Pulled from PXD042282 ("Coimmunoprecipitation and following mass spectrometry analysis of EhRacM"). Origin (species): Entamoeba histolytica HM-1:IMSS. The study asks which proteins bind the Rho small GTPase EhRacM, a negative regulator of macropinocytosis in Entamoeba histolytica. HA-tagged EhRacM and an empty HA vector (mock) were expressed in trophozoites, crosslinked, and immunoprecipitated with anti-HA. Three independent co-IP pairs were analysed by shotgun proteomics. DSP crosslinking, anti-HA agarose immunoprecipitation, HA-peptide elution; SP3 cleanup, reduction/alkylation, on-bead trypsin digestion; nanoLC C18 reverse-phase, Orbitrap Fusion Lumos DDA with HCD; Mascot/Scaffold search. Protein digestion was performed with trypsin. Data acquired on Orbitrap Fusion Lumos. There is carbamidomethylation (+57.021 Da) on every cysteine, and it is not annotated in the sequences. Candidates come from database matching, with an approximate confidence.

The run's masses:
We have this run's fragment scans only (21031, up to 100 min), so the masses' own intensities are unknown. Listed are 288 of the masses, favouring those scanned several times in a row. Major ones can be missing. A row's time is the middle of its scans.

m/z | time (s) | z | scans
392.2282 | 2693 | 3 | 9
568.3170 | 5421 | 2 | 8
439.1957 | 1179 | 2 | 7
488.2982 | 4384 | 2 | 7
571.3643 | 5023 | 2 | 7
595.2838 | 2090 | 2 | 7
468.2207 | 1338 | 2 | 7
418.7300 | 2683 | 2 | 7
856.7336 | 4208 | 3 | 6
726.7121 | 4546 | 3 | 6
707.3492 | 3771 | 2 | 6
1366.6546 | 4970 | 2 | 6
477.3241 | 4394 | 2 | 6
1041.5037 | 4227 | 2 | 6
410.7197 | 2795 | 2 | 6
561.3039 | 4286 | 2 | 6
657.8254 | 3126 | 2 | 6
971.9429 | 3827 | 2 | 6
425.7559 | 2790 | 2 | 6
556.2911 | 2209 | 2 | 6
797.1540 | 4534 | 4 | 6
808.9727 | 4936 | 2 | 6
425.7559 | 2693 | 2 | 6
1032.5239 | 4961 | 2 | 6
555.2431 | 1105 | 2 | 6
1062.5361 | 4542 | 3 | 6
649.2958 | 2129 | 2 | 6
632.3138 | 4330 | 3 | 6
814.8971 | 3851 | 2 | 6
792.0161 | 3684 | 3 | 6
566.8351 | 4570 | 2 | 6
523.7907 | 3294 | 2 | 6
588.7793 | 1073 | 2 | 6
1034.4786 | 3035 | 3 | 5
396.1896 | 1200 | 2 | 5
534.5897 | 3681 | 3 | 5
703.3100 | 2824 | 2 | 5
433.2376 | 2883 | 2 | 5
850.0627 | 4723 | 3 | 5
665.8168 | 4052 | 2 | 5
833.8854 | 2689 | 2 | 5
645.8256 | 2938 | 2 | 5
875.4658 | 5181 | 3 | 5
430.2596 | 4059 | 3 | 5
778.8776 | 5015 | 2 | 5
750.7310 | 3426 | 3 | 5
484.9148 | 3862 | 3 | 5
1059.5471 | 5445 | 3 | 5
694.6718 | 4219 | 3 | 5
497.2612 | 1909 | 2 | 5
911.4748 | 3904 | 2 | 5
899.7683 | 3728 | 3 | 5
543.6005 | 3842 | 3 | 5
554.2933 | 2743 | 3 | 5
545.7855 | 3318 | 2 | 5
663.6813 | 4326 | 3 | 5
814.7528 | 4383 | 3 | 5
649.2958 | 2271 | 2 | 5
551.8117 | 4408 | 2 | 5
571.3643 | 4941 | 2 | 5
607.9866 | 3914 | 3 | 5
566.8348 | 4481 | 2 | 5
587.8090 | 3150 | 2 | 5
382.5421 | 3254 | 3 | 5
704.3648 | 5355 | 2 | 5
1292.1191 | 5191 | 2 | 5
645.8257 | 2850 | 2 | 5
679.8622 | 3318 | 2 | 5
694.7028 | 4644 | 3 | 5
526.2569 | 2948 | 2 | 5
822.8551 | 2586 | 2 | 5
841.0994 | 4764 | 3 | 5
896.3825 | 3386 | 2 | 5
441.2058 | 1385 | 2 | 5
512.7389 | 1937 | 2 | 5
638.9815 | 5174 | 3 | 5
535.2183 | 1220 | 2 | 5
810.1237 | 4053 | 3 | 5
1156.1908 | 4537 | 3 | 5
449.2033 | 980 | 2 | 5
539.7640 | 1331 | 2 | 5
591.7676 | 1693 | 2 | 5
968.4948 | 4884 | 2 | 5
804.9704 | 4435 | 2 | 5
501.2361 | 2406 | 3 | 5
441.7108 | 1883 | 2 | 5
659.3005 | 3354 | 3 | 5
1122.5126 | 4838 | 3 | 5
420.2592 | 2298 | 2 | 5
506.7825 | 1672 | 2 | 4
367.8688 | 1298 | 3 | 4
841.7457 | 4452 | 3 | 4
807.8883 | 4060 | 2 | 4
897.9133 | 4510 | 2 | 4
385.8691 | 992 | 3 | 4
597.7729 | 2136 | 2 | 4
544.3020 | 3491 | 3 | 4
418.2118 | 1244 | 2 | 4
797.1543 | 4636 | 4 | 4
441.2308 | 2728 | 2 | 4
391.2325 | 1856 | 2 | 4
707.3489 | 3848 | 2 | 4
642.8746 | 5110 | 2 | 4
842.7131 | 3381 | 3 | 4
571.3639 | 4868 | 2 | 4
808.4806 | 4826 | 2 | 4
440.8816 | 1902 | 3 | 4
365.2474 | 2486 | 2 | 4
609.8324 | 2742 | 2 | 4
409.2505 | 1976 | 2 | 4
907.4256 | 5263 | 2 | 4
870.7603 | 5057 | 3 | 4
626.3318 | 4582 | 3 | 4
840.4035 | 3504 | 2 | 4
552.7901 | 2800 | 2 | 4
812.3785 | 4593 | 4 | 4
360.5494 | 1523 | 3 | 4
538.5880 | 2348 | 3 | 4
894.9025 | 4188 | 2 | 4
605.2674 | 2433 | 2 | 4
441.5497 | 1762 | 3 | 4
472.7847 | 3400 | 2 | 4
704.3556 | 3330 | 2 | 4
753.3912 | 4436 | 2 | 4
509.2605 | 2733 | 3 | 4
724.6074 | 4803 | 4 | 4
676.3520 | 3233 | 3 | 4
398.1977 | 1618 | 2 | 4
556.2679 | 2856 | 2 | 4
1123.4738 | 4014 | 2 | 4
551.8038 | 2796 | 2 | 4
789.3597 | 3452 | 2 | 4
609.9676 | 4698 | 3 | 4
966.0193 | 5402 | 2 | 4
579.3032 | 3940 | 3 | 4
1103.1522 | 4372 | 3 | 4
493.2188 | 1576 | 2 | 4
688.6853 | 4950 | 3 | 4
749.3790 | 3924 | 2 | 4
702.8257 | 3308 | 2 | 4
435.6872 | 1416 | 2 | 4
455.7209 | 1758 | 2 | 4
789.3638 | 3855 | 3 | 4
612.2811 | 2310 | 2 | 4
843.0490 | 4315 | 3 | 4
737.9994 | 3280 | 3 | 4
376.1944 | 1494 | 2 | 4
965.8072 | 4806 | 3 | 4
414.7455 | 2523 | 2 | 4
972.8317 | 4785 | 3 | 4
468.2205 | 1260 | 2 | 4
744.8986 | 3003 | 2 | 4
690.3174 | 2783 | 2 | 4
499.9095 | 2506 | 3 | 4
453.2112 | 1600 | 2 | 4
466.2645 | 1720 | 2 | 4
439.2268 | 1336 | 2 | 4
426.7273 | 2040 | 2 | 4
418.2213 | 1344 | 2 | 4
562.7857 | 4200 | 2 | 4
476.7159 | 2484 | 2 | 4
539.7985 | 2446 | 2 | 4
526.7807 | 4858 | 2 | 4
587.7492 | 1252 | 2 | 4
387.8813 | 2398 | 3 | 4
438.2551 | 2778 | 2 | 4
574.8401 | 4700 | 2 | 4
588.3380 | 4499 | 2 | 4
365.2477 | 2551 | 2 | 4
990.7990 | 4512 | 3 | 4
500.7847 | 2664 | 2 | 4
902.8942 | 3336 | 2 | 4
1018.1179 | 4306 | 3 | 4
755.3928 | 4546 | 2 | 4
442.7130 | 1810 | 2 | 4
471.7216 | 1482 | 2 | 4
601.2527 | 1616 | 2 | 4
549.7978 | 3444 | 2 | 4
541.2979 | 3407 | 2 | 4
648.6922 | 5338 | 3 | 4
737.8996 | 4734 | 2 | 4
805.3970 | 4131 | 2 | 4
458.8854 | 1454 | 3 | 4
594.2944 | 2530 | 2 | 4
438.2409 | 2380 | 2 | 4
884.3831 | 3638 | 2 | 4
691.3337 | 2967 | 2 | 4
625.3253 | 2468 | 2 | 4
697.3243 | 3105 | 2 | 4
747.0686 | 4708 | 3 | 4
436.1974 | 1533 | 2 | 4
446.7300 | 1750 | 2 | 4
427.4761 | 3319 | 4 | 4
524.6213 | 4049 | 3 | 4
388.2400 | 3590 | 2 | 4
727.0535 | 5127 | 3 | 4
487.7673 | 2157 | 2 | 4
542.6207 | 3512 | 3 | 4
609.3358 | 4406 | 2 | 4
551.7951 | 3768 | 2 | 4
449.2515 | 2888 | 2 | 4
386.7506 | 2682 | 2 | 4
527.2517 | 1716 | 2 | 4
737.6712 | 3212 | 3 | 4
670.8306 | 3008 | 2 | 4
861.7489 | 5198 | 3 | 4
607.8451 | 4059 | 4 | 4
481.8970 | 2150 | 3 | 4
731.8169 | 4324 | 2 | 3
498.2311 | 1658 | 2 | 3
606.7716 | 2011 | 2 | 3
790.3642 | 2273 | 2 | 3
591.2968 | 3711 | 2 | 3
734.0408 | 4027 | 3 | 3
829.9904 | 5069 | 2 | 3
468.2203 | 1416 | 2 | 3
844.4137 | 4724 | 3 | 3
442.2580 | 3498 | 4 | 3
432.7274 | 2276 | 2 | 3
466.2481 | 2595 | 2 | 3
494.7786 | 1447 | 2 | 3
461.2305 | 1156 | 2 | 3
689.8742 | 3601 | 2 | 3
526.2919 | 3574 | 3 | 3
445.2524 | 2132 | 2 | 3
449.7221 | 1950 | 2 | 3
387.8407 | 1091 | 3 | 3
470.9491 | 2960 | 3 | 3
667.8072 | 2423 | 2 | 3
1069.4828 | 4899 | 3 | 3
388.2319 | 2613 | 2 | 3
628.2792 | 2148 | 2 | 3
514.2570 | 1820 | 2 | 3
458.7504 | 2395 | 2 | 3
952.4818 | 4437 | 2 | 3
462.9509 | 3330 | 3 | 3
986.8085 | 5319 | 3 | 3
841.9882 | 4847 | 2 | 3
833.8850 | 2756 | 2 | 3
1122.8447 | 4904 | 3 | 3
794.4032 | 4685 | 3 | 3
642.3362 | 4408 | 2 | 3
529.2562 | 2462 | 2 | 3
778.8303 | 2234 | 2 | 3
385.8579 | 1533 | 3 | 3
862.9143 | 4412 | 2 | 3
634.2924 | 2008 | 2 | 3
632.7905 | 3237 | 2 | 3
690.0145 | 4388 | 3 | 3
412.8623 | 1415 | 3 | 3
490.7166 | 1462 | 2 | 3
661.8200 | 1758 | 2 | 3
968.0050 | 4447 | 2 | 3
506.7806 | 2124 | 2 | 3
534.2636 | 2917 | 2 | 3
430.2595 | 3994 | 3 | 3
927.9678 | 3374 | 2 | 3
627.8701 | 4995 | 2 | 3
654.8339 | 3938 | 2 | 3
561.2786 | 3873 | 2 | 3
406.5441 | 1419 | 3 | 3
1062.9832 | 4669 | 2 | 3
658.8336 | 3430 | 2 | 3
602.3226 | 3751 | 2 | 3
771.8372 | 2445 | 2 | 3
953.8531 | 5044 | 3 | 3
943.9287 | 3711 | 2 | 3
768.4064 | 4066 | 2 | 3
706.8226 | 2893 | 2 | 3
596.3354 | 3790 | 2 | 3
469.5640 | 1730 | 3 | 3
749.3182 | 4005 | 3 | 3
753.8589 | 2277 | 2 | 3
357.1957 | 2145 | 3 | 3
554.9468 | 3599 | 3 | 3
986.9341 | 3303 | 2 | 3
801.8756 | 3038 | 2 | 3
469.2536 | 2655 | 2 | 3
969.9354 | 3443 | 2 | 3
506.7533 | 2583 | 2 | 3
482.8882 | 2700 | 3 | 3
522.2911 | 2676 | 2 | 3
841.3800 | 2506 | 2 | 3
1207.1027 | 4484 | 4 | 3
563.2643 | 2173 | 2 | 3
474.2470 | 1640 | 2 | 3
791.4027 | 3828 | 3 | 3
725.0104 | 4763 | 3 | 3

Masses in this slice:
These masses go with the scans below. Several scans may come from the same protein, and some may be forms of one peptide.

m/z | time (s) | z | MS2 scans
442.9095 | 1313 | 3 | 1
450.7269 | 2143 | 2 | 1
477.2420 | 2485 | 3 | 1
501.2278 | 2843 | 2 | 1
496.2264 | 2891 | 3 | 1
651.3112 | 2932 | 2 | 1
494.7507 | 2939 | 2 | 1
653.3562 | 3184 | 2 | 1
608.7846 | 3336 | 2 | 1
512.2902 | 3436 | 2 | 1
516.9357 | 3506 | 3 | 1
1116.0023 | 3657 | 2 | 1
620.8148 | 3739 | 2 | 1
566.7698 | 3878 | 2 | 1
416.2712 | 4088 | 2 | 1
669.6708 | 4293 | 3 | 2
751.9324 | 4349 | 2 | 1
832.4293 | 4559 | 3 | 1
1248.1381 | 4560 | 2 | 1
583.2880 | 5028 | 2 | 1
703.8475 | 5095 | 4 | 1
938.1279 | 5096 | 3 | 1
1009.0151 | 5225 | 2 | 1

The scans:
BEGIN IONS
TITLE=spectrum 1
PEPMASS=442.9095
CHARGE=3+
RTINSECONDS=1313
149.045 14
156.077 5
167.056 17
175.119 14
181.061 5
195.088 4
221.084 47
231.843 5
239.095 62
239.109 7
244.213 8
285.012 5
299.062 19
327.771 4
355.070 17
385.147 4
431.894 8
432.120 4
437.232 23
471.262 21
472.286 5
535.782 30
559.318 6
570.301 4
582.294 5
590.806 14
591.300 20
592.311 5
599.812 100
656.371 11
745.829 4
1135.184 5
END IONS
Explained peaks: 175.119 is y1 +R, 472.286 is y4 +PLS, 559.318 is y5 +S, 656.371 is y6 +P, 471.262 is y8 2+ +ER, 535.782 is y9 2+ +E, 599.812 is y10 2+ +Q, 590.806 is y10-H2O 2+, 591.300 is y10-NH3 2+, 437.232 is precursor-NH3 3+
Peptide call: KQEERPSPLSR, almost certain, 99%
From: 4-alpha-glucanotransferase (EHI_084680, C4M1J9)

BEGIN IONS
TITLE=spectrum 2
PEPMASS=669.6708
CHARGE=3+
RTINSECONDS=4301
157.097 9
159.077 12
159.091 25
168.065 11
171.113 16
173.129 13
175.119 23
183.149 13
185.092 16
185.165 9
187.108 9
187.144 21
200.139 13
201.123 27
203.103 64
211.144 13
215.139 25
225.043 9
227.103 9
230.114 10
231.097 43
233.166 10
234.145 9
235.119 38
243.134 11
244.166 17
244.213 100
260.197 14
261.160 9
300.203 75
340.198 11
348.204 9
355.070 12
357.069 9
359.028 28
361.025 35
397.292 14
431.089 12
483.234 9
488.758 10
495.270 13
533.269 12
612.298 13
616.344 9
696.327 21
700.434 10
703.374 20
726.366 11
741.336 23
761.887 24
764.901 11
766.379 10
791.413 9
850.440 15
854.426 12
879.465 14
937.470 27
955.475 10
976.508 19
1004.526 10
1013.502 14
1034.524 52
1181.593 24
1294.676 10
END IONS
Explained peaks: 260.197 is y2 +IK, 616.344 is y5 +NNQ, 703.374 is y6 +S, 850.440 is y7 +F, 937.470 is y8 +S, 1034.524 is y9 +P, 1181.593 is y10 +F, 1294.676 is y11 +L, 764.901 is y13 2+ +PH, 231.097 is b2 +TE, 696.327 is b12 2+, 955.475 is b8-H2O, 203.103 is a2, 348.204 is int(PHL), 483.234 is int(TFPH), 495.270 is int(FPHL)
Peptide call: TETFPHLFPSFSNNQIK, almost certain, 99%
From: 4-alpha-glucanotransferase (EHI_084680, C4M1J9)

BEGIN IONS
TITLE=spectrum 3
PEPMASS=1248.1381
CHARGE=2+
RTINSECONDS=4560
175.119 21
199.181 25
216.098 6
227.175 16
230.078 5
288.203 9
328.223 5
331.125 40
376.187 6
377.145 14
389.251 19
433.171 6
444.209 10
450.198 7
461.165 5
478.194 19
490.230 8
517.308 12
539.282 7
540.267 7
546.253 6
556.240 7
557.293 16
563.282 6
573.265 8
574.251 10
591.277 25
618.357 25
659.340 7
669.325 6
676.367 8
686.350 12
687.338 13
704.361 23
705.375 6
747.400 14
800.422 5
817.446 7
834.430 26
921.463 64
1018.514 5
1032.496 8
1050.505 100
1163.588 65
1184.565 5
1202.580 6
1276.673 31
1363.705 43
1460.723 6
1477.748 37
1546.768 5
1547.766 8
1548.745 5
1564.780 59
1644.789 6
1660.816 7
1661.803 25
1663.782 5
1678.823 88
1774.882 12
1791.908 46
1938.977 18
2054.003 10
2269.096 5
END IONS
Explained peaks: 175.119 is y1 +R, 288.203 is y2 +L, 389.251 is y3 +T, 517.308 is y4 +Q, 618.357 is y5 +T, 747.400 is y6 +E, 834.430 is y7 +S, 921.463 is y8 +S, 1050.505 is y9 +E, 1163.588 is y10 +I, 1276.673 is y11 +L, 1363.705 is y12 +S, 1477.748 is y13 +N, 1564.780 is y14 +S, 1678.823 is y15 +N, 1791.908 is y16 +L, 1938.977 is y17 +F, 2054.003 is y18 +D, 2269.096 is y20 +TN, 227.175 is b2 +II, 328.223 is b3 +T, 557.293 is b5 +ND, 704.361 is b6 +F, 817.446 is b7 +L, 1018.514 is b9 +NS, 1032.496 is y9-H2O, 1460.723 is y13-NH3, 1546.768 is y14-H2O, 1547.766 is y14-NH3, 1660.816 is y15-H2O, 1661.803 is y15-NH3, 1774.882 is y16-NH3, 539.282 is b5-H2O, 540.267 is b5-NH3, 686.350 is b6-H2O, 687.338 is b6-NH3, 800.422 is b7-NH3, 199.181 is a2, 676.367 is a6, 216.098 is int(TN), 230.078 is int(ND), 331.125 is int(TND), 376.187 is int(DFL), 377.145 is int(NDF), 444.209 is int(ITND), 478.194 is int(TNDF), 490.230 is int(NDFL)
Peptide call: IITNDFLNSNSLIESSETQTLR, almost certain, 99%
From: 4-alpha-glucanotransferase (EHI_084680, C4M1J9)

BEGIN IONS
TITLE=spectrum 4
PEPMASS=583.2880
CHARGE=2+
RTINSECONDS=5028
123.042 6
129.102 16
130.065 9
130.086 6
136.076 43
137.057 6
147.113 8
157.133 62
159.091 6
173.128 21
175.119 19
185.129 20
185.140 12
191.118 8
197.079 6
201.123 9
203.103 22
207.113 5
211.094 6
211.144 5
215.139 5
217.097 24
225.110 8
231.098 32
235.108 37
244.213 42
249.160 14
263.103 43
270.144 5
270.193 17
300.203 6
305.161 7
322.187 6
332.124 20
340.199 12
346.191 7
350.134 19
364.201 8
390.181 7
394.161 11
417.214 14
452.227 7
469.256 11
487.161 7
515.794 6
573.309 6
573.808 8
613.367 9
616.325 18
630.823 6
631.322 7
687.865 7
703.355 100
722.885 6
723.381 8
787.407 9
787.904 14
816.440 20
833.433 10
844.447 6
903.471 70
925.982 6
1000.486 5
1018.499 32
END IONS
Explained peaks: 175.119 is y1 +R, 322.187 is y2 +F, 469.256 is y3 +F, 616.325 is y4 +F, 703.355 is y5 +S, 816.440 is y6 +I, 903.471 is y7 +S, 1018.499 is y8 +D, 263.103 is b2 +FD, 350.134 is b3 +S, 305.161 is y2-NH3, 452.227 is y3-NH3, 1000.486 is y8-H2O, 332.124 is b3-H2O, 235.108 is a2, 173.128 is int(SI-CO), 201.123 is int(SI)
Peptide call: FDSISFFFR, almost certain, 99%
From: 4-alpha-glucanotransferase (EHI_084680, C4M1J9)

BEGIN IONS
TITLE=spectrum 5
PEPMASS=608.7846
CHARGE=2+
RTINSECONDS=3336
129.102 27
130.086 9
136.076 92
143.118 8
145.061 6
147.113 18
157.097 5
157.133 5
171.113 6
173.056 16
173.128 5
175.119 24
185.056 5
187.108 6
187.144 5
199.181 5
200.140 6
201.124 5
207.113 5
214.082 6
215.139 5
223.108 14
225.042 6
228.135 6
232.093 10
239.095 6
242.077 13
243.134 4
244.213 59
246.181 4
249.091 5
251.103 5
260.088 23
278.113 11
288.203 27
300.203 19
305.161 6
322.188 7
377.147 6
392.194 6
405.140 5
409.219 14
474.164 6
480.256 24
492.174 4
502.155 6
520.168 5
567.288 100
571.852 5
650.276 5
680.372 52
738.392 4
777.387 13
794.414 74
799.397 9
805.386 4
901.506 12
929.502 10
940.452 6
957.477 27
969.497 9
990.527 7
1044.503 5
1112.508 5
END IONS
Explained peaks: 175.119 is y1 +R, 322.188 is y2 +F, 409.219 is y3 +S, 480.256 is y4 +A, 567.288 is y5 +S, 680.372 is y6 +L, 794.414 is y7 +N, 957.477 is y8 +Y, 1044.503 is y9 +S, 173.056 is b2 +DG, 260.088 is b3 +S, 650.276 is b6 +YNL, 305.161 is y2-NH3, 392.194 is y3-NH3, 777.387 is y7-NH3, 940.452 is y8-NH3, 242.077 is b3-H2O, 405.140 is b4-H2O, 520.168 is b5-NH3, 145.061 is a2, 232.093 is a3, 173.128 is int(LS-CO), 200.140 is int(NL-CO), 201.124 is int(LS), 223.108 is int(SY-CO), 228.135 is int(NL), 251.103 is int(SY), 278.113 is int(YN), 136.076 is imm(Y)
Peptide call: DGSYNLSASFR, almost certain, 99%
From: 4-alpha-glucanotransferase (EHI_084680, C4M1J9)

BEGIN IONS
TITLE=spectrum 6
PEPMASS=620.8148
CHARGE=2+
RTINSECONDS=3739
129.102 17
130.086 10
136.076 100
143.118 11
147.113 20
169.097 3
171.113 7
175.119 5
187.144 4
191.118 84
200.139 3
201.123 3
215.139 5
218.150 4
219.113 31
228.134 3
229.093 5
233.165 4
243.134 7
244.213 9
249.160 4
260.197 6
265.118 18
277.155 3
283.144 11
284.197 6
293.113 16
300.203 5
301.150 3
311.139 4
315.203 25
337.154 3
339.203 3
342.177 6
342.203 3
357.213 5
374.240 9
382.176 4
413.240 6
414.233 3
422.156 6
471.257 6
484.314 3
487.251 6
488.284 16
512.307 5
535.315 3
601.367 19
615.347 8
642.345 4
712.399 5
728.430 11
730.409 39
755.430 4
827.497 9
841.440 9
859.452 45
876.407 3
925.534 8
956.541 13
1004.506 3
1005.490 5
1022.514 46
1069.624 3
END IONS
Explained peaks: 147.113 is y1 +K, 260.197 is y2 +L, 374.240 is y3 +N, 488.284 is y4 +N, 601.367 is y5 +L, 730.409 is y6 +E, 859.452 is y7 +E, 1022.514 is y8 +Y, 219.113 is b2 +AF, 382.176 is b3 +Y, 129.102 is y1-H2O, 130.086 is y1-NH3, 357.213 is y3-NH3, 471.257 is y4-NH3, 712.399 is y6-H2O, 841.440 is y7-H2O, 1004.506 is y8-H2O, 1005.490 is y8-NH3, 191.118 is a2, 200.139 is int(LN-CO), 215.139 is int(EL-CO), 228.134 is int(LN), 229.093 is int(NN), 243.134 is int(EL), 265.118 is int(YE-CO), 283.144 is int(FY-CO), 293.113 is int(YE), 311.139 is int(FY), 342.177 is int(LNN), 422.156 is int(YEE), 136.076 is imm(Y)
Peptide call: AFYEELNNLK, almost certain, 99%
From: 4-alpha-glucanotransferase (EHI_084680, C4M1J9)

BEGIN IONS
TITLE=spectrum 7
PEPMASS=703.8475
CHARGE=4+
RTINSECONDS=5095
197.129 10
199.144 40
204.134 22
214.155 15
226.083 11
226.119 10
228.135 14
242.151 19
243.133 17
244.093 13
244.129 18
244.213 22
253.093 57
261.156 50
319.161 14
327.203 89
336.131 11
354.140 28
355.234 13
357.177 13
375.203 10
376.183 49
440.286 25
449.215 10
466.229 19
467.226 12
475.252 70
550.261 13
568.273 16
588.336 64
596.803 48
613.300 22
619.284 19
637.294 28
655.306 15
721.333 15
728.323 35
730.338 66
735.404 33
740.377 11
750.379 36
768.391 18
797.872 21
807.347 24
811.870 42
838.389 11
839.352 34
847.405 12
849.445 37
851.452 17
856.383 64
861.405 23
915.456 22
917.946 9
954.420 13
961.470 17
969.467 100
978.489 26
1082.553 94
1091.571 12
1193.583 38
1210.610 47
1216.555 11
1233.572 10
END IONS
Explained peaks: 261.156 is y2 +NK, 376.183 is y3 +D, 475.252 is y4 +V, 588.336 is y5 +L, 735.404 is y6 +F, 849.445 is y7 +N, 978.489 is y8 +E, 1091.571 is y9 +I, 253.093 is b2 +DH, 354.140 is b3 +T, 467.226 is b4 +L, 568.273 is b5 +T, 655.306 is b6 +S, 768.391 is b7 +L, 915.456 is b8 +F, 1216.555 is b11 +GED, 730.338 is b13 2+ +KD, 811.870 is b14 2+ +Y, 861.405 is b15 2+ +V, 917.946 is b16 2+ +I, 244.129 is y2-NH3, 961.470 is y8-NH3, 336.131 is b3-H2O, 449.215 is b4-H2O, 550.261 is b5-H2O, 637.294 is b6-H2O, 750.379 is b7-H2O, 721.333 is b13-H2O 2+, 226.083 is int(EN-H2O), 243.133 is int(IE), 244.093 is int(EN), 357.177 is int(IEN), 375.203 is int(NFL)
Peptide call: DHTLTSLFGEDKDYVIENFLVDNK, almost certain, 99%
From: 4-alpha-glucanotransferase (EHI_084680, C4M1J9)

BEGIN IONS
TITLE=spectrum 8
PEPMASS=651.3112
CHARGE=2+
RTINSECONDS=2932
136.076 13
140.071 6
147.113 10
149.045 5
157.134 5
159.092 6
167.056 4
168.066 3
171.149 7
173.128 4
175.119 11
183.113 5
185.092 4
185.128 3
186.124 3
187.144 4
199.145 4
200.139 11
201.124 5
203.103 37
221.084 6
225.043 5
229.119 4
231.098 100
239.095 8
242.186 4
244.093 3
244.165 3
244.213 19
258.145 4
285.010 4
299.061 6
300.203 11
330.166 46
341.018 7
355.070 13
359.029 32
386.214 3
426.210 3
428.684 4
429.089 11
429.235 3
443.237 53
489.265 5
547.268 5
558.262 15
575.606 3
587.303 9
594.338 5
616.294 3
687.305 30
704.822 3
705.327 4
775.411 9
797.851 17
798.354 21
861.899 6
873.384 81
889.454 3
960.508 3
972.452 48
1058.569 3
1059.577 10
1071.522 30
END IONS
Explained peaks: 175.119 is y1 +R, 386.214 is y3 +PN, 443.237 is y4 +G, 558.262 is y5 +D, 687.305 is y6 +E, 873.384 is y7 +W, 972.452 is y8 +V, 1071.522 is y9 +V, 231.098 is b2 +TE, 330.166 is b3 +V, 429.235 is b4 +V, 426.210 is y4-NH3, 428.684 is y7-NH3 2+, 203.103 is a2, 171.149 is int(VV-CO), 199.145 is int(VV), 201.124 is int(EV-CO), 229.119 is int(EV), 159.092 is imm(W)
Peptide call: TEVVWEDGPNR, almost certain, 99%
From: 4-alpha-glucanotransferase (EHI_084680, C4M1J9)

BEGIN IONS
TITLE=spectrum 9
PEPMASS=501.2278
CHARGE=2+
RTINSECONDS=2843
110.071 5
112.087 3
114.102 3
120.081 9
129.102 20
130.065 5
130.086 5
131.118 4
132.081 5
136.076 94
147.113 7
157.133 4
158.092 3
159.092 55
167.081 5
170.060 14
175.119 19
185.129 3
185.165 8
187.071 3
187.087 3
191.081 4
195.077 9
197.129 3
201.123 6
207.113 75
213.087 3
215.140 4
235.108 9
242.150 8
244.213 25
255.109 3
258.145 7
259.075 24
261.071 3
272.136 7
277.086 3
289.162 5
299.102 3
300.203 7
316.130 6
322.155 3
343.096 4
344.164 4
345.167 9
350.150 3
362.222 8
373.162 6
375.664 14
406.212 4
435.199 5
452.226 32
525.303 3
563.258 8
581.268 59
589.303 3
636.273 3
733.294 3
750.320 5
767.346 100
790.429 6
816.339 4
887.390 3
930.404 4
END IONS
Explained peaks: 175.119 is y1 +R, 289.162 is y2 +N, 452.226 is y3 +Y, 581.268 is y4 +E, 767.346 is y5 +W, 930.404 is y6 +Y, 235.108 is b2 +AY, 158.092 is y1-NH3, 272.136 is y2-NH3, 435.199 is y3-NH3, 563.258 is y4-H2O, 750.320 is y5-NH3, 375.664 is y5-NH3 2+, 207.113 is a2, 316.130 is int(WE), 322.155 is int(YW-CO), 350.150 is int(YW), 112.087 is imm(R-NH3), 136.076 is imm(Y), 159.092 is imm(W)
Peptide call: AYWEYNR, almost certain, 99%
From: 4-alpha-glucanotransferase (EHI_084680, C4M1J9)

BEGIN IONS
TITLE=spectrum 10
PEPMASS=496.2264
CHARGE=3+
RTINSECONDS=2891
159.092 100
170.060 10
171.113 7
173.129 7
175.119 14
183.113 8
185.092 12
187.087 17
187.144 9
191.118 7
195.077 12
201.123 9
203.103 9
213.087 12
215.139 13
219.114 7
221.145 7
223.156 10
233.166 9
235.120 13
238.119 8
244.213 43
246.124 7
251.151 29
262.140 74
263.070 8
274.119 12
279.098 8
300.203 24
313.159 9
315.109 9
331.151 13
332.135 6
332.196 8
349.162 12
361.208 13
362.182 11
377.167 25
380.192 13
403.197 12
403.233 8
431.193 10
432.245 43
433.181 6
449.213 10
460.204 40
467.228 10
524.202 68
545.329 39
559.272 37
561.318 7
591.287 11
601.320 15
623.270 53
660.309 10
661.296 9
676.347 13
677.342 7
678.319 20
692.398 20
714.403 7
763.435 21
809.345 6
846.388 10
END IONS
Explained peaks: 262.140 is y2 +DK, 377.167 is y3 +D, 524.202 is y4 +M[+15.9949], 623.270 is y5 +V, 809.345 is y6 +W, 349.162 is b3 +NPH, 591.287 is b5 +LE, 678.319 is b6 +S, 460.204 is y4-CH4SO, 559.272 is y5-CH4SO, 195.077 is b2-NH3, 331.151 is b3-H2O, 332.135 is b3-NH3, 660.309 is b6-H2O, 661.296 is b6-NH3, 846.388 is b7-H2O, 362.182 is int(HLE-H2O), 380.192 is int(HLE), 467.228 is int(HLES), 159.092 is imm(W)
Peptide call: NPHLESWVM[+15.9949]DDK, almost certain, 99%
From: 4-alpha-glucanotransferase (EHI_084680, C4M1J9)

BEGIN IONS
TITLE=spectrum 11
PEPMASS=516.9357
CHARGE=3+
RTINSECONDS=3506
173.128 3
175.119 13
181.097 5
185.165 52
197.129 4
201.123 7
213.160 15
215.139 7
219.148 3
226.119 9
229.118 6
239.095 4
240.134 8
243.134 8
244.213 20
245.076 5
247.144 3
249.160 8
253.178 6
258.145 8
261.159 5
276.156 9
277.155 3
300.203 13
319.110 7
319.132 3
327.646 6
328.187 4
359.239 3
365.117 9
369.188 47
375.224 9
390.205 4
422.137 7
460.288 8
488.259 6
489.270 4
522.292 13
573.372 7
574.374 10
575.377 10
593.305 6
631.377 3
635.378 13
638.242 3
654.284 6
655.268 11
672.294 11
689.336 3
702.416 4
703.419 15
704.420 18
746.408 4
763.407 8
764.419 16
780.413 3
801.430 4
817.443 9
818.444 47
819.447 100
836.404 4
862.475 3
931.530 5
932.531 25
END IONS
Explained peaks: 276.156 is y2 +EK, 375.224 is y3 +V, 522.292 is y4 +F, 635.378 is y5 +I, 764.419 is y6 +E, 672.294 is b6, 258.145 is y2-H2O, 746.408 is y6-H2O, 488.259 is y8-NH3 2+, 240.134 is b2-NH3, 654.284 is b6-H2O, 655.268 is b6-NH3, 327.646 is b6-H2O 2+
Peptide call: QKGENDLEIFVEK, almost certain, 99%
From: 4-alpha-glucanotransferase (EHI_084680, C4M1J9)

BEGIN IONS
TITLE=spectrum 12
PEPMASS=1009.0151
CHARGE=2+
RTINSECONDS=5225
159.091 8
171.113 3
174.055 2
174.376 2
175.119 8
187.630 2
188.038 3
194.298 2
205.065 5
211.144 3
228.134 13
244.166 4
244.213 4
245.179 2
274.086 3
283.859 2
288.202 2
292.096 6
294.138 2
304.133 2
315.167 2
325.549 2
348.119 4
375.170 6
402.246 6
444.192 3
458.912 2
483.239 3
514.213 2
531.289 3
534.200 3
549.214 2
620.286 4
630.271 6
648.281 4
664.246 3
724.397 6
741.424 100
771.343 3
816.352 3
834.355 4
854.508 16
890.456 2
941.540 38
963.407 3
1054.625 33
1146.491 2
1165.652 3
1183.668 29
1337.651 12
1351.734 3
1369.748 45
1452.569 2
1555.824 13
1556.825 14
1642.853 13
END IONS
Explained peaks: 175.119 is y1 +R, 288.202 is y2 +I, 402.246 is y3 +N, 531.289 is y4 +E, 741.424 is y6 +PI, 854.508 is y7 +I, 941.540 is y8 +S, 1054.625 is y9 +L, 1183.668 is y10 +E, 1369.748 is y11 +W, 1555.824 is y12 +W, 1642.853 is y13 +S, 171.113 is b2 +AV, 228.134 is b3 +G, 375.170 is b4 +M[+15.9949], 648.281 is b6 +SW, 834.355 is b7 +W, 963.407 is b8 +E, 724.397 is y6-NH3, 1165.652 is y10-H2O, 1351.734 is y11-H2O, 444.192 is b5-H2O, 630.271 is b6-H2O, 816.352 is b7-H2O, 620.286 is a6, 205.065 is int(GM[+15.9949]), 211.144 is int(IP), 274.086 is int(GM[+15.9949]S-H2O), 292.096 is int(GM[+15.9949]S), 304.133 is int(VGM[+15.9949]), 159.091 is imm(W), 1556.825 is y12 isotope
Peptide call: AVGM[+15.9949]SWWELSIPIENIR, almost certain, 99%
From: 4-alpha-glucanotransferase (EHI_084680, C4M1J9)

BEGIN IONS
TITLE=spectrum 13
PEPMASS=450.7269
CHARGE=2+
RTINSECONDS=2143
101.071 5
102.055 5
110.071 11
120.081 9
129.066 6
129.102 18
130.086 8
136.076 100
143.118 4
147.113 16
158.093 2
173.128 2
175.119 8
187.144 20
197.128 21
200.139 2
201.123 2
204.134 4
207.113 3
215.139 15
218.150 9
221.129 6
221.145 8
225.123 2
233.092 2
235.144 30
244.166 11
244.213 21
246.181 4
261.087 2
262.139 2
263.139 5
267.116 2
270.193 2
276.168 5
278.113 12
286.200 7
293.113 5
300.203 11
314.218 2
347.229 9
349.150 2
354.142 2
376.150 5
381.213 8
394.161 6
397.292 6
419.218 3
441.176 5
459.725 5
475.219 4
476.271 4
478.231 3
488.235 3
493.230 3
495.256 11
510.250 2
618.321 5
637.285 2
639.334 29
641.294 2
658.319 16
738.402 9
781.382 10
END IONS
Explained peaks: 147.113 is y1 +K, 218.150 is y2 +A, 381.213 is y3 +Y, 495.256 is y4 +N, 658.319 is y5 +Y, 129.102 is y1-H2O, 130.086 is y1-NH3, 200.139 is y2-H2O, 201.123 is y2-NH3, 478.231 is y4-NH3, 641.294 is y5-NH3, 225.123 is b2-H2O, 102.055 is a1, 215.139 is a2, 349.150 is int(NYA), 441.176 is int(YNY), 136.076 is imm(Y)
Peptide call: EIYNYAK, highly likely, 95%
From: 4-alpha-glucanotransferase (EHI_084680, C4M1J9)
Likely also present: YVYETVK (2+, m/z 451.24): 246.181 is y2, 263.139 is b2, 347.229 is y3, 476.271 is y4, 639.334 is y5, 738.402 is y6

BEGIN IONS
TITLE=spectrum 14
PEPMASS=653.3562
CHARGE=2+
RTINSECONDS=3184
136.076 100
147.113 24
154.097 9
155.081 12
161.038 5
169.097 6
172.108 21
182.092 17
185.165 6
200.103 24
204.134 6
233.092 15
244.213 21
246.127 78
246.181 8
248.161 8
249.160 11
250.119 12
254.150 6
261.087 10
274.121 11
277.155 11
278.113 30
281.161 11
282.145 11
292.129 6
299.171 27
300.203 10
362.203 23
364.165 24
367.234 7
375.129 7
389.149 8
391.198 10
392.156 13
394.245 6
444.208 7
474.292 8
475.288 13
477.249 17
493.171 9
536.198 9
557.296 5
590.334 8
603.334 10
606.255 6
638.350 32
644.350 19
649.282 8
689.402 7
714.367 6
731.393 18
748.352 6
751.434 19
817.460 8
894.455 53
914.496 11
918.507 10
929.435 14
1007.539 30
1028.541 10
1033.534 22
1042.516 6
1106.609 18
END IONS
Explained peaks: 147.113 is y1 +K, 246.181 is y2 +V, 474.292 is y4 +DI, 603.334 is y5 +E, 731.393 is y6 +Q, 894.455 is y7 +Y, 1007.539 is y8 +I, 1106.609 is y9 +V, 200.103 is b2 +QA, 299.171 is b3 +V, 714.367 is y6-NH3, 182.092 is b2-H2O, 281.161 is b3-H2O, 282.145 is b3-NH3, 394.245 is b4-H2O, 929.435 is b8-H2O, 1042.516 is b9-H2O, 172.108 is a2, 644.350 is precursor-H2O 2+, 249.160 is int(IY-CO), 277.155 is int(IY), 292.129 is int(YQ), 536.198 is int(YQED), 136.076 is imm(Y)
Peptide call: QAVIYQEDIVK, almost certain, 99%
From: 4-alpha-glucanotransferase (EHI_084680, C4M1J9)
Likely also present: YNNYIYINTK (2+, m/z 653.33): 248.161 is y2, 278.113 is b2, 362.203 is y3, 392.156 is b3, 475.288 is y4, 638.350 is y5, 751.434 is y6, 914.496 is y7, 1028.541 is y8

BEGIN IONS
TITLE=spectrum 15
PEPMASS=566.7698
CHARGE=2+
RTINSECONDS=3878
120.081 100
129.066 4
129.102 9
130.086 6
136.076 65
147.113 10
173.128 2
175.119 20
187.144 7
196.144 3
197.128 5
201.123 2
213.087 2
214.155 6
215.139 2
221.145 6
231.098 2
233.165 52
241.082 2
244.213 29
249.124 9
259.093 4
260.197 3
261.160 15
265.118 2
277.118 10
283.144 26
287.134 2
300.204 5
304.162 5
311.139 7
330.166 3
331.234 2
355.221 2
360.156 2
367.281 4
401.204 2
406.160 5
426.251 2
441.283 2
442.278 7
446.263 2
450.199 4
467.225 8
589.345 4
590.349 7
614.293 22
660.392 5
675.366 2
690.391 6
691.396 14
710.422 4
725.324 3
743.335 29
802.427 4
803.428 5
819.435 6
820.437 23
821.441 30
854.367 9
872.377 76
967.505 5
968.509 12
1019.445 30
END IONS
Explained peaks: 175.119 is y1 +R, 304.162 is y2 +E, 467.225 is y3 +Y, 614.293 is y4 +F, 743.335 is y5 +E, 872.377 is y6 +E, 1019.445 is y7 +F, 261.160 is b2 +LF, 287.134 is y2-NH3, 450.199 is y3-NH3, 725.324 is y5-H2O, 854.367 is y6-H2O, 233.165 is a2, 231.098 is int(EE-CO), 241.082 is int(EE-H2O), 249.124 is int(FE-CO), 259.093 is int(EE), 277.118 is int(FE), 406.160 is int(FEE), 120.081 is imm(F), 136.076 is imm(Y)
Peptide call: LFEEFYER, almost certain, 99%
From: 4-alpha-glucanotransferase (EHI_084680, C4M1J9)
Likely also present: YFETFGPIR (2+, m/z 565.29): 311.139 is b2, 442.278 is y4, 589.345 is y5, 690.391 is y6, 819.435 is y7

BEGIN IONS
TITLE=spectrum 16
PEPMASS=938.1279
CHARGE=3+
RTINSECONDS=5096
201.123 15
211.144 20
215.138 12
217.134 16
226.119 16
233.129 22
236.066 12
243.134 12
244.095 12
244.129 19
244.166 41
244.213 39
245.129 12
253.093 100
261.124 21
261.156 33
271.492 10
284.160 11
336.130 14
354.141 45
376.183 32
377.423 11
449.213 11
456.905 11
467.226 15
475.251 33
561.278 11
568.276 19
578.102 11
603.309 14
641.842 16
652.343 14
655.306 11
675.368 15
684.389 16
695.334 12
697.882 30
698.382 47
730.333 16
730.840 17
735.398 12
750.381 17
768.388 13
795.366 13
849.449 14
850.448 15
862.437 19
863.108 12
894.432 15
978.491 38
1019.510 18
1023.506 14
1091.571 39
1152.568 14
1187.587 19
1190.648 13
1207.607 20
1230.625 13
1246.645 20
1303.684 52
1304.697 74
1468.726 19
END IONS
The same neutral mass as scan 7, in a different charge state and at about the same time. Recurring here: that scan's b13 2+, y2, y3, y4, y6, y7, y8 and y9.
Explained peaks: 261.156 is y2 +NK, 376.183 is y3 +D, 475.251 is y4 +V, 735.398 is y6 +FL, 849.449 is y7 +N, 978.491 is y8 +E, 1091.571 is y9 +I, 1190.648 is y10 +V, 1468.726 is y12 +DY, 253.093 is b2 +DH, 354.141 is b3 +T, 467.226 is b4 +L, 568.276 is b5 +T, 655.306 is b6 +S, 768.388 is b7 +L, 730.333 is b13 2+, 244.129 is y2-NH3, 336.130 is b3-H2O, 449.213 is b4-H2O, 750.381 is b7-H2O, 730.840 is b13 2+ isotope, 850.448 is y7 isotope
Peptide call: DHTLTSLFGEDKDYVIENFLVDNK, almost certain, 99%
From: 4-alpha-glucanotransferase (EHI_084680, C4M1J9)

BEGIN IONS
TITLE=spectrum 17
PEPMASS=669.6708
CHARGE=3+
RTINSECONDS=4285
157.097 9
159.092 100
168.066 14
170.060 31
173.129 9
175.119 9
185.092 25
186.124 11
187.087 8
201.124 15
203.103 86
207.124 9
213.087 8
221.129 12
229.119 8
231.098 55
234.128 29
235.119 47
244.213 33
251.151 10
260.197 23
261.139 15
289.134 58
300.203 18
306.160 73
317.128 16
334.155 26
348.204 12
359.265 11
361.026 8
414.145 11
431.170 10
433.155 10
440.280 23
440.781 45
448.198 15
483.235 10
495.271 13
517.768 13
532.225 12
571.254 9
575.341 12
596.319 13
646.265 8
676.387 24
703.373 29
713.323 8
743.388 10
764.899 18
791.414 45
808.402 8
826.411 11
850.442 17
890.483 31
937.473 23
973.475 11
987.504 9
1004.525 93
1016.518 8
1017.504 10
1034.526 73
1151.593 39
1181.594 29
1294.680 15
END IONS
Same precursor as scan 2 and at about the same time. The peaks in common include scan 2's y2, y6, y7, y8, y9, y10, y11 and y13 2+.
Explained peaks: 260.197 is y2 +IK, 703.373 is y6, 850.442 is y7 +F, 937.473 is y8 +S, 1034.526 is y9 +P, 517.768 is y9 2+, 1181.594 is y10 +F, 1294.680 is y11 +L, 764.899 is y13 2+ +PH, 231.098 is b2 +TE, 713.323 is b6, 826.411 is b7 +L, 973.475 is b8 +F, 1016.518 is y9-H2O, 1017.504 is y9-NH3, 213.087 is b2-H2O, 808.402 is b7-H2O, 203.103 is a2, 348.204 is int(PHL), 483.235 is int(TFPH), 495.271 is int(FPHL)
Peptide call: TETFPHLFPSFSNNQIK, almost certain, 99%
From: 4-alpha-glucanotransferase (EHI_084680, C4M1J9)
Likely also present: WFNVDTTDVLK (2+, m/z 669.34): 334.155 is b2, 359.265 is y3, 448.198 is b3, 575.341 is y5, 676.387 is y6, 791.414 is y7, 890.483 is y8, 1004.525 is y9, 1151.593 is y10

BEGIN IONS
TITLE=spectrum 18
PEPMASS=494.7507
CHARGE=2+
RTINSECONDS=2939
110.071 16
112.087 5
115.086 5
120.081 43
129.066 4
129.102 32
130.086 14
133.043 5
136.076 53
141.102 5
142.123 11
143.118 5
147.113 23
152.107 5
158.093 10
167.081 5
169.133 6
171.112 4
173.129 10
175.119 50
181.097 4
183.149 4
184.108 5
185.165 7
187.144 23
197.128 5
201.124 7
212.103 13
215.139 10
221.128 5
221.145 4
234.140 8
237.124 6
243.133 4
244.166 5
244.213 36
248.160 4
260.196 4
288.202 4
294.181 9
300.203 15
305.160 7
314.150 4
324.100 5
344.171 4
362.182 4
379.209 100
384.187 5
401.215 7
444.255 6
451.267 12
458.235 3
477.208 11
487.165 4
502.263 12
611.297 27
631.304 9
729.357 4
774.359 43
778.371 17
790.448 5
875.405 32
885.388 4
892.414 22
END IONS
Explained peaks: 175.119 is y1 +R, 288.202 is y2 +I, 451.267 is y3 +Y, 611.297 is y4 +C, 774.359 is y5 +Y, 875.405 is y6 +T, 215.139 is b2 +LT, 158.093 is y1-NH3, 197.128 is b2-H2O, 187.144 is a2, 487.165 is int(YCY), 112.087 is imm(R-NH3), 133.043 is imm(C(cam)), 136.076 is imm(Y)
Peptide call: LTYCYIR, almost certain, 99%
From: 4-alpha-glucanotransferase (EHI_084680, C4M1J9)

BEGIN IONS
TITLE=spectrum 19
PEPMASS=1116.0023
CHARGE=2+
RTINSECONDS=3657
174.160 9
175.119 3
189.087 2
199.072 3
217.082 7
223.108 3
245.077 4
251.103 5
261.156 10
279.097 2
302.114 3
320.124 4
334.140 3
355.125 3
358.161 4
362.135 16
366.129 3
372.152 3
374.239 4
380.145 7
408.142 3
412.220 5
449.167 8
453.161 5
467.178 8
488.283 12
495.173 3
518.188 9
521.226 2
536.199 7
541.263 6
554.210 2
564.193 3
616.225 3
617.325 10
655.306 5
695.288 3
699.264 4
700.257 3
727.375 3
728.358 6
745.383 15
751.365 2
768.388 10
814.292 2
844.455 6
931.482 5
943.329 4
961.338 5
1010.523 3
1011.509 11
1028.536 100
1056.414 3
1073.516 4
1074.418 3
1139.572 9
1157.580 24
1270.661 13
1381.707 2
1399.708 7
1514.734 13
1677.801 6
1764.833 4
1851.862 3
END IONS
Explained peaks: 261.156 is y2 +NK, 374.239 is y3 +I, 488.283 is y4 +N, 617.325 is y5 +E, 745.383 is y6 +Q, 844.455 is y7 +V, 931.482 is y8 +S, 1028.536 is y9 +P, 1157.580 is y10 +E, 1270.661 is y11 +L, 1399.708 is y12 +E, 1514.734 is y13 +D, 1677.801 is y14 +Y, 1764.833 is y15 +S, 1851.862 is y16 +S, 217.082 is b2 +DT, 380.145 is b3 +Y, 467.178 is b4 +S, 554.210 is b5 +S, 961.338 is b8 +YDE, 1074.418 is b9 +L, 727.375 is y6-H2O, 728.358 is y6-NH3, 1010.523 is y9-H2O, 1011.509 is y9-NH3, 1139.572 is y10-H2O, 1381.707 is y12-H2O, 199.072 is b2-H2O, 362.135 is b3-H2O, 449.167 is b4-H2O, 536.199 is b5-H2O, 699.264 is b6-H2O, 814.292 is b7-H2O, 943.329 is b8-H2O, 1056.414 is b9-H2O, 189.087 is a2, 223.108 is int(YS-CO), 245.077 is int(DE), 251.103 is int(YS), 279.097 is int(YD), 358.161 is int(DEL), 366.129 is int(SYD), 372.152 is int(QEN), 408.142 is int(YDE), 412.220 is int(PSVQ), 453.161 is int(SSYD), 495.173 is int(SYDE), 521.226 is int(YDEL), 541.263 is int(PSVQE), 655.306 is int(PSVQEN)
Peptide call: DTYSSYDELEPSVQENINK, almost certain, 99%
From: 4-alpha-glucanotransferase (EHI_084680, C4M1J9)

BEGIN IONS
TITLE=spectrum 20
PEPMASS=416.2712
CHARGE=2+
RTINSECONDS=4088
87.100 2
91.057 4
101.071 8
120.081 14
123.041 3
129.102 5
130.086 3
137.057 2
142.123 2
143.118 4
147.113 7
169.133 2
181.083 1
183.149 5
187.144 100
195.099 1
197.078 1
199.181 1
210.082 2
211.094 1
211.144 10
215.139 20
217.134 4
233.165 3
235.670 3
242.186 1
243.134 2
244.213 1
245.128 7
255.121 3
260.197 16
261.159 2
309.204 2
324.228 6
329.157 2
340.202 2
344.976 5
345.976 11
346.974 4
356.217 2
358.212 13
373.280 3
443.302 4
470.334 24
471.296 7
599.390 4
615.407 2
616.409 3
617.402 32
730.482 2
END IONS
Explained peaks: 147.113 is y1 +K, 260.197 is y2 +I, 373.280 is y3 +I, 470.334 is y4 +P, 235.670 is y4 2+, 617.402 is y5 +F, 309.204 is y5 2+, 730.482 is y6 +L, 215.139 is b2 +TL, 129.102 is y1-H2O, 130.086 is y1-NH3, 242.186 is y2-H2O, 187.144 is a2, 183.149 is int(PI-CO), 211.144 is int(PI), 217.134 is int(FP-CO), 233.165 is int(LF-CO), 245.128 is int(FP), 261.159 is int(LF), 324.228 is int(PII), 358.212 is int(LFP), 471.296 is int(LFPI), 120.081 is imm(F)
Peptide call: TLFPIIK, almost certain, 99%
From: 4-alpha-glucanotransferase (EHI_084680, C4M1J9)

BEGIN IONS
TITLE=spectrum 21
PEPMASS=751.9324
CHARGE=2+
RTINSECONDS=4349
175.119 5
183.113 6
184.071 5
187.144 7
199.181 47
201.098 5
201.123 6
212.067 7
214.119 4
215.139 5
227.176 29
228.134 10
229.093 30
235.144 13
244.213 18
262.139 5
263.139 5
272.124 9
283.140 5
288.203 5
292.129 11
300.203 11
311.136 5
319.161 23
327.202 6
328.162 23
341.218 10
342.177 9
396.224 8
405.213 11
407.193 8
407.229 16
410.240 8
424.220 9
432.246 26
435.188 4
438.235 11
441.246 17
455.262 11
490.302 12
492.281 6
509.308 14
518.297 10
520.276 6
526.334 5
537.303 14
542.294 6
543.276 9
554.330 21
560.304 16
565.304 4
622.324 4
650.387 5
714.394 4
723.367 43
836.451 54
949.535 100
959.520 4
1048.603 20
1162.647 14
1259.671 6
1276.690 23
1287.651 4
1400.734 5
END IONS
Explained peaks: 262.139 is y2 +DK, 319.161 is y3 +G, 432.246 is y4 +I, 560.304 is y5 +Q, 723.367 is y6 +Y, 836.451 is y7 +L, 949.535 is y8 +I, 1048.603 is y9 +V, 1162.647 is y10 +N, 1276.690 is y11 +N, 227.176 is b2 +LL, 341.218 is b3 +N, 455.262 is b4 +N, 554.330 is b5 +V, 542.294 is y5-H2O, 543.276 is y5-NH3, 1259.671 is y11-NH3, 438.235 is b4-NH3, 537.303 is b5-NH3, 650.387 is b6-NH3, 199.181 is a2, 526.334 is a5, 201.098 is int(NN-CO), 214.119 is int(NV), 228.134 is int(LN), 229.093 is int(NN), 292.129 is int(YQ), 327.202 is int(NVI), 328.162 is int(NNV), 342.177 is int(LNN), 405.213 is int(LYQ), 441.246 is int(LNNV), 518.297 is int(ILYQ)
Peptide call: LLNNVILYQIGDK, almost certain, 99%
From: 4-alpha-glucanotransferase (EHI_084680, C4M1J9)

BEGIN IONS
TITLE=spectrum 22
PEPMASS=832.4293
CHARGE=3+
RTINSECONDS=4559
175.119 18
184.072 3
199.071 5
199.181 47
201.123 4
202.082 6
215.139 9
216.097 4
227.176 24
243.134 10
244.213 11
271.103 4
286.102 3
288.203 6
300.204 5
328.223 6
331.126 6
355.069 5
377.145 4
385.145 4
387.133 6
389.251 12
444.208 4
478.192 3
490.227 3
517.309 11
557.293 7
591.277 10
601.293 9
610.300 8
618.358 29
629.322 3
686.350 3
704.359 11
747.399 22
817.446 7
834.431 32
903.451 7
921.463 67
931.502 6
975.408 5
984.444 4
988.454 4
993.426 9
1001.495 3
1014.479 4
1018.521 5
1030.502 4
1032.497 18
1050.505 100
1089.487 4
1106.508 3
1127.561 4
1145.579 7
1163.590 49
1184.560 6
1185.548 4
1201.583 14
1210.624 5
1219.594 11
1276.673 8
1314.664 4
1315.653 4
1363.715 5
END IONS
Same neutral mass as scan 3, in a different charge state and at about the same time. Recurring here: that scan's y5, y6, y7, y8, y9, y10, y11 and y12.
Explained peaks: 175.119 is y1 +R, 288.203 is y2 +L, 389.251 is y3 +T, 517.309 is y4 +Q, 618.358 is y5 +T, 747.399 is y6 +E, 834.431 is y7 +S, 921.463 is y8 +S, 1050.505 is y9 +E, 1163.590 is y10 +I, 1276.673 is y11 +L, 1363.715 is y12 +S, 227.176 is b2 +II, 328.223 is b3 +T, 557.293 is b5 +ND, 704.359 is b6 +F, 817.446 is b7 +L, 1018.521 is b9 +NS, 1219.594 is b11 +NS, 903.451 is y8-H2O, 1032.497 is y9-H2O, 1145.579 is y10-H2O, 686.350 is b6-H2O, 1001.495 is b9-NH3, 1201.583 is b11-H2O, 1314.664 is b12-H2O, 1315.653 is b12-NH3, 199.181 is a2, 184.072 is int(NS-H2O), 201.123 is int(SL), 202.082 is int(NS), 215.139 is int(IT), 216.097 is int(TN), 243.134 is int(IE), 331.126 is int(TND), 377.145 is int(NDF), 444.208 is int(ITND), 478.192 is int(TNDF), 490.227 is int(NDFL)
Peptide call: IITNDFLNSNSLIESSETQTLR, almost certain, 99%
From: 4-alpha-glucanotransferase (EHI_084680, C4M1J9)

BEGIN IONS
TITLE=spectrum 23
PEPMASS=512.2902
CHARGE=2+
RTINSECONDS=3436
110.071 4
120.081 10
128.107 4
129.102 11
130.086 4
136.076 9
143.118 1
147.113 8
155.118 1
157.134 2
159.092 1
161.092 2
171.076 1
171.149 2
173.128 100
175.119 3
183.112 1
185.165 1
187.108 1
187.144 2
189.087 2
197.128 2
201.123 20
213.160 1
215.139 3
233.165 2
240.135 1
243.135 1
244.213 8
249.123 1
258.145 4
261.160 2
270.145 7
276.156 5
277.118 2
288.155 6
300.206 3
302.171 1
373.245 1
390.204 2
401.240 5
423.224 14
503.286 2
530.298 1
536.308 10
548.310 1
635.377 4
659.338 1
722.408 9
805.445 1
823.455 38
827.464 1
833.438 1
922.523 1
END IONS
Explained peaks: 147.113 is y1 +K, 276.156 is y2 +E, 423.224 is y3 +F, 536.308 is y4 +L, 635.377 is y5 +V, 722.408 is y6 +S, 823.455 is y7 +T, 922.523 is y8 +V, 201.123 is b2 +TV, 302.171 is b3 +T, 129.102 is y1-H2O, 130.086 is y1-NH3, 258.145 is y2-H2O, 805.445 is y7-H2O, 183.112 is b2-H2O, 173.128 is a2, 503.286 is precursor-H2O 2+, 161.092 is int(TS-CO), 171.076 is int(TS-H2O), 185.165 is int(VL-CO), 187.108 is int(SV), 189.087 is int(TS), 213.160 is int(VL), 233.165 is int(LF-CO), 249.123 is int(FE-CO), 261.160 is int(LF), 270.145 is int(VTS-H2O), 277.118 is int(FE), 288.155 is int(VTS), 390.204 is int(LFE), 401.240 is int(TSVL), 120.081 is imm(F)
Peptide call: TVTSVLFEK, almost certain, 99%
From: 4-alpha-glucanotransferase (EHI_084680, C4M1J9)

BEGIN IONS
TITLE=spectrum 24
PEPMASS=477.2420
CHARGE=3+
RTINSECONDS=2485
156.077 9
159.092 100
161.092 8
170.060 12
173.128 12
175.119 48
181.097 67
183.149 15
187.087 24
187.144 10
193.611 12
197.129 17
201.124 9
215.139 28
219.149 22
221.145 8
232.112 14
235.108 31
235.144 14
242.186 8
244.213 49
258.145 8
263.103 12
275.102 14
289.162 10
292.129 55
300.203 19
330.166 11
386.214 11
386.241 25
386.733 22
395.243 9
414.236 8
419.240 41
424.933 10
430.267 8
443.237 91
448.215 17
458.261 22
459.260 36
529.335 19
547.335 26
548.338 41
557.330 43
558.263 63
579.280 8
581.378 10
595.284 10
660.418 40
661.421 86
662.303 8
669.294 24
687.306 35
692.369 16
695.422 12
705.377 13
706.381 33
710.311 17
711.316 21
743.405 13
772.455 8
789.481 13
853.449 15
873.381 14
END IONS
Against scan 8, the neutral mass is about 128.10 Da heavier. Shared peaks include that scan's y1, y3, y4, y5, y6 and y7. Shifted by that mass: that scan's b3 to 458.261 (b4 here), b4 to 557.330 (b5 here).
Explained peaks: 175.119 is y1 +R, 289.162 is y2 +N, 386.214 is y3 +P, 193.611 is y3 2+, 443.237 is y4 +G, 558.263 is y5 +D, 687.306 is y6 +E, 873.381 is y7 +W, 458.261 is b4, 557.330 is b5 +V, 743.405 is b6 +W, 669.294 is y6-H2O, 430.267 is a4, 529.335 is a5, 330.166 is int(TEV), 159.092 is imm(W)
Peptide call: KTEVVWEDGPNR, almost certain, 99%
From: 4-alpha-glucanotransferase (EHI_084680, C4M1J9)

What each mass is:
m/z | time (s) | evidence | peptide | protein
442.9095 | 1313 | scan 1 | KQEERPSPLSR | 4-alpha-glucanotransferase (C4M1J9)
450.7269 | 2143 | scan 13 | EIYNYAK | 4-alpha-glucanotransferase (C4M1J9)
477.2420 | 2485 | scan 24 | KTEVVWEDGPNR | 4-alpha-glucanotransferase (C4M1J9)
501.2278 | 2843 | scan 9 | AYWEYNR | 4-alpha-glucanotransferase (C4M1J9)
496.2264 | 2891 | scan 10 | NPHLESWVM[+15.9949]DDK | 4-alpha-glucanotransferase (C4M1J9)
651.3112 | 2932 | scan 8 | TEVVWEDGPNR | 4-alpha-glucanotransferase (C4M1J9)
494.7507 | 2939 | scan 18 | LTYCYIR | 4-alpha-glucanotransferase (C4M1J9)
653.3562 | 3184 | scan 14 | QAVIYQEDIVK | 4-alpha-glucanotransferase (C4M1J9)
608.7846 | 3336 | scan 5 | DGSYNLSASFR | 4-alpha-glucanotransferase (C4M1J9)
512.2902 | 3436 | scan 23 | TVTSVLFEK | 4-alpha-glucanotransferase (C4M1J9)
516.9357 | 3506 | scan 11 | QKGENDLEIFVEK | 4-alpha-glucanotransferase (C4M1J9)
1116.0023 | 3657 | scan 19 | DTYSSYDELEPSVQENINK | 4-alpha-glucanotransferase (C4M1J9)
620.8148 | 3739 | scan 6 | AFYEELNNLK | 4-alpha-glucanotransferase (C4M1J9)
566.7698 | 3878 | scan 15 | LFEEFYER | 4-alpha-glucanotransferase (C4M1J9)
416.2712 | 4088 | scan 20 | TLFPIIK | 4-alpha-glucanotransferase (C4M1J9)
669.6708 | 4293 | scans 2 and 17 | TETFPHLFPSFSNNQIK | 4-alpha-glucanotransferase (C4M1J9)
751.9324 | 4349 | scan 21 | LLNNVILYQIGDK | 4-alpha-glucanotransferase (C4M1J9)
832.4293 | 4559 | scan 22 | IITNDFLNSNSLIESSETQTLR | 4-alpha-glucanotransferase (C4M1J9)
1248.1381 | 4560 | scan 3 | IITNDFLNSNSLIESSETQTLR | 4-alpha-glucanotransferase (C4M1J9)
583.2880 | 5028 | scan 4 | FDSISFFFR | 4-alpha-glucanotransferase (C4M1J9)
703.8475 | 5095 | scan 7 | DHTLTSLFGEDKDYVIENFLVDNK | 4-alpha-glucanotransferase (C4M1J9)
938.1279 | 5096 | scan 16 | DHTLTSLFGEDKDYVIENFLVDNK | 4-alpha-glucanotransferase (C4M1J9)
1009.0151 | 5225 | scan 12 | AVGM[+15.9949]SWWELSIPIENIR | 4-alpha-glucanotransferase (C4M1J9)

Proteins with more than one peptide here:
- Scans 1, 2, 3, 4, 5, 6, 7, 8, 9, 10, 11, 12, 13, 14, 15, 16, 17, 18, 19, 20, 21, 22, 23 and 24: 21 peptides of 4-alpha-glucanotransferase (EHI_084680, C4M1J9). These scans cover residues 60-76, 103-113, 153-169, 180-191, 205-215, 340-361, 413-419, 489-504, 539-580, 608-620, 629-655, 686-724 and 780-791 of its 825 residues.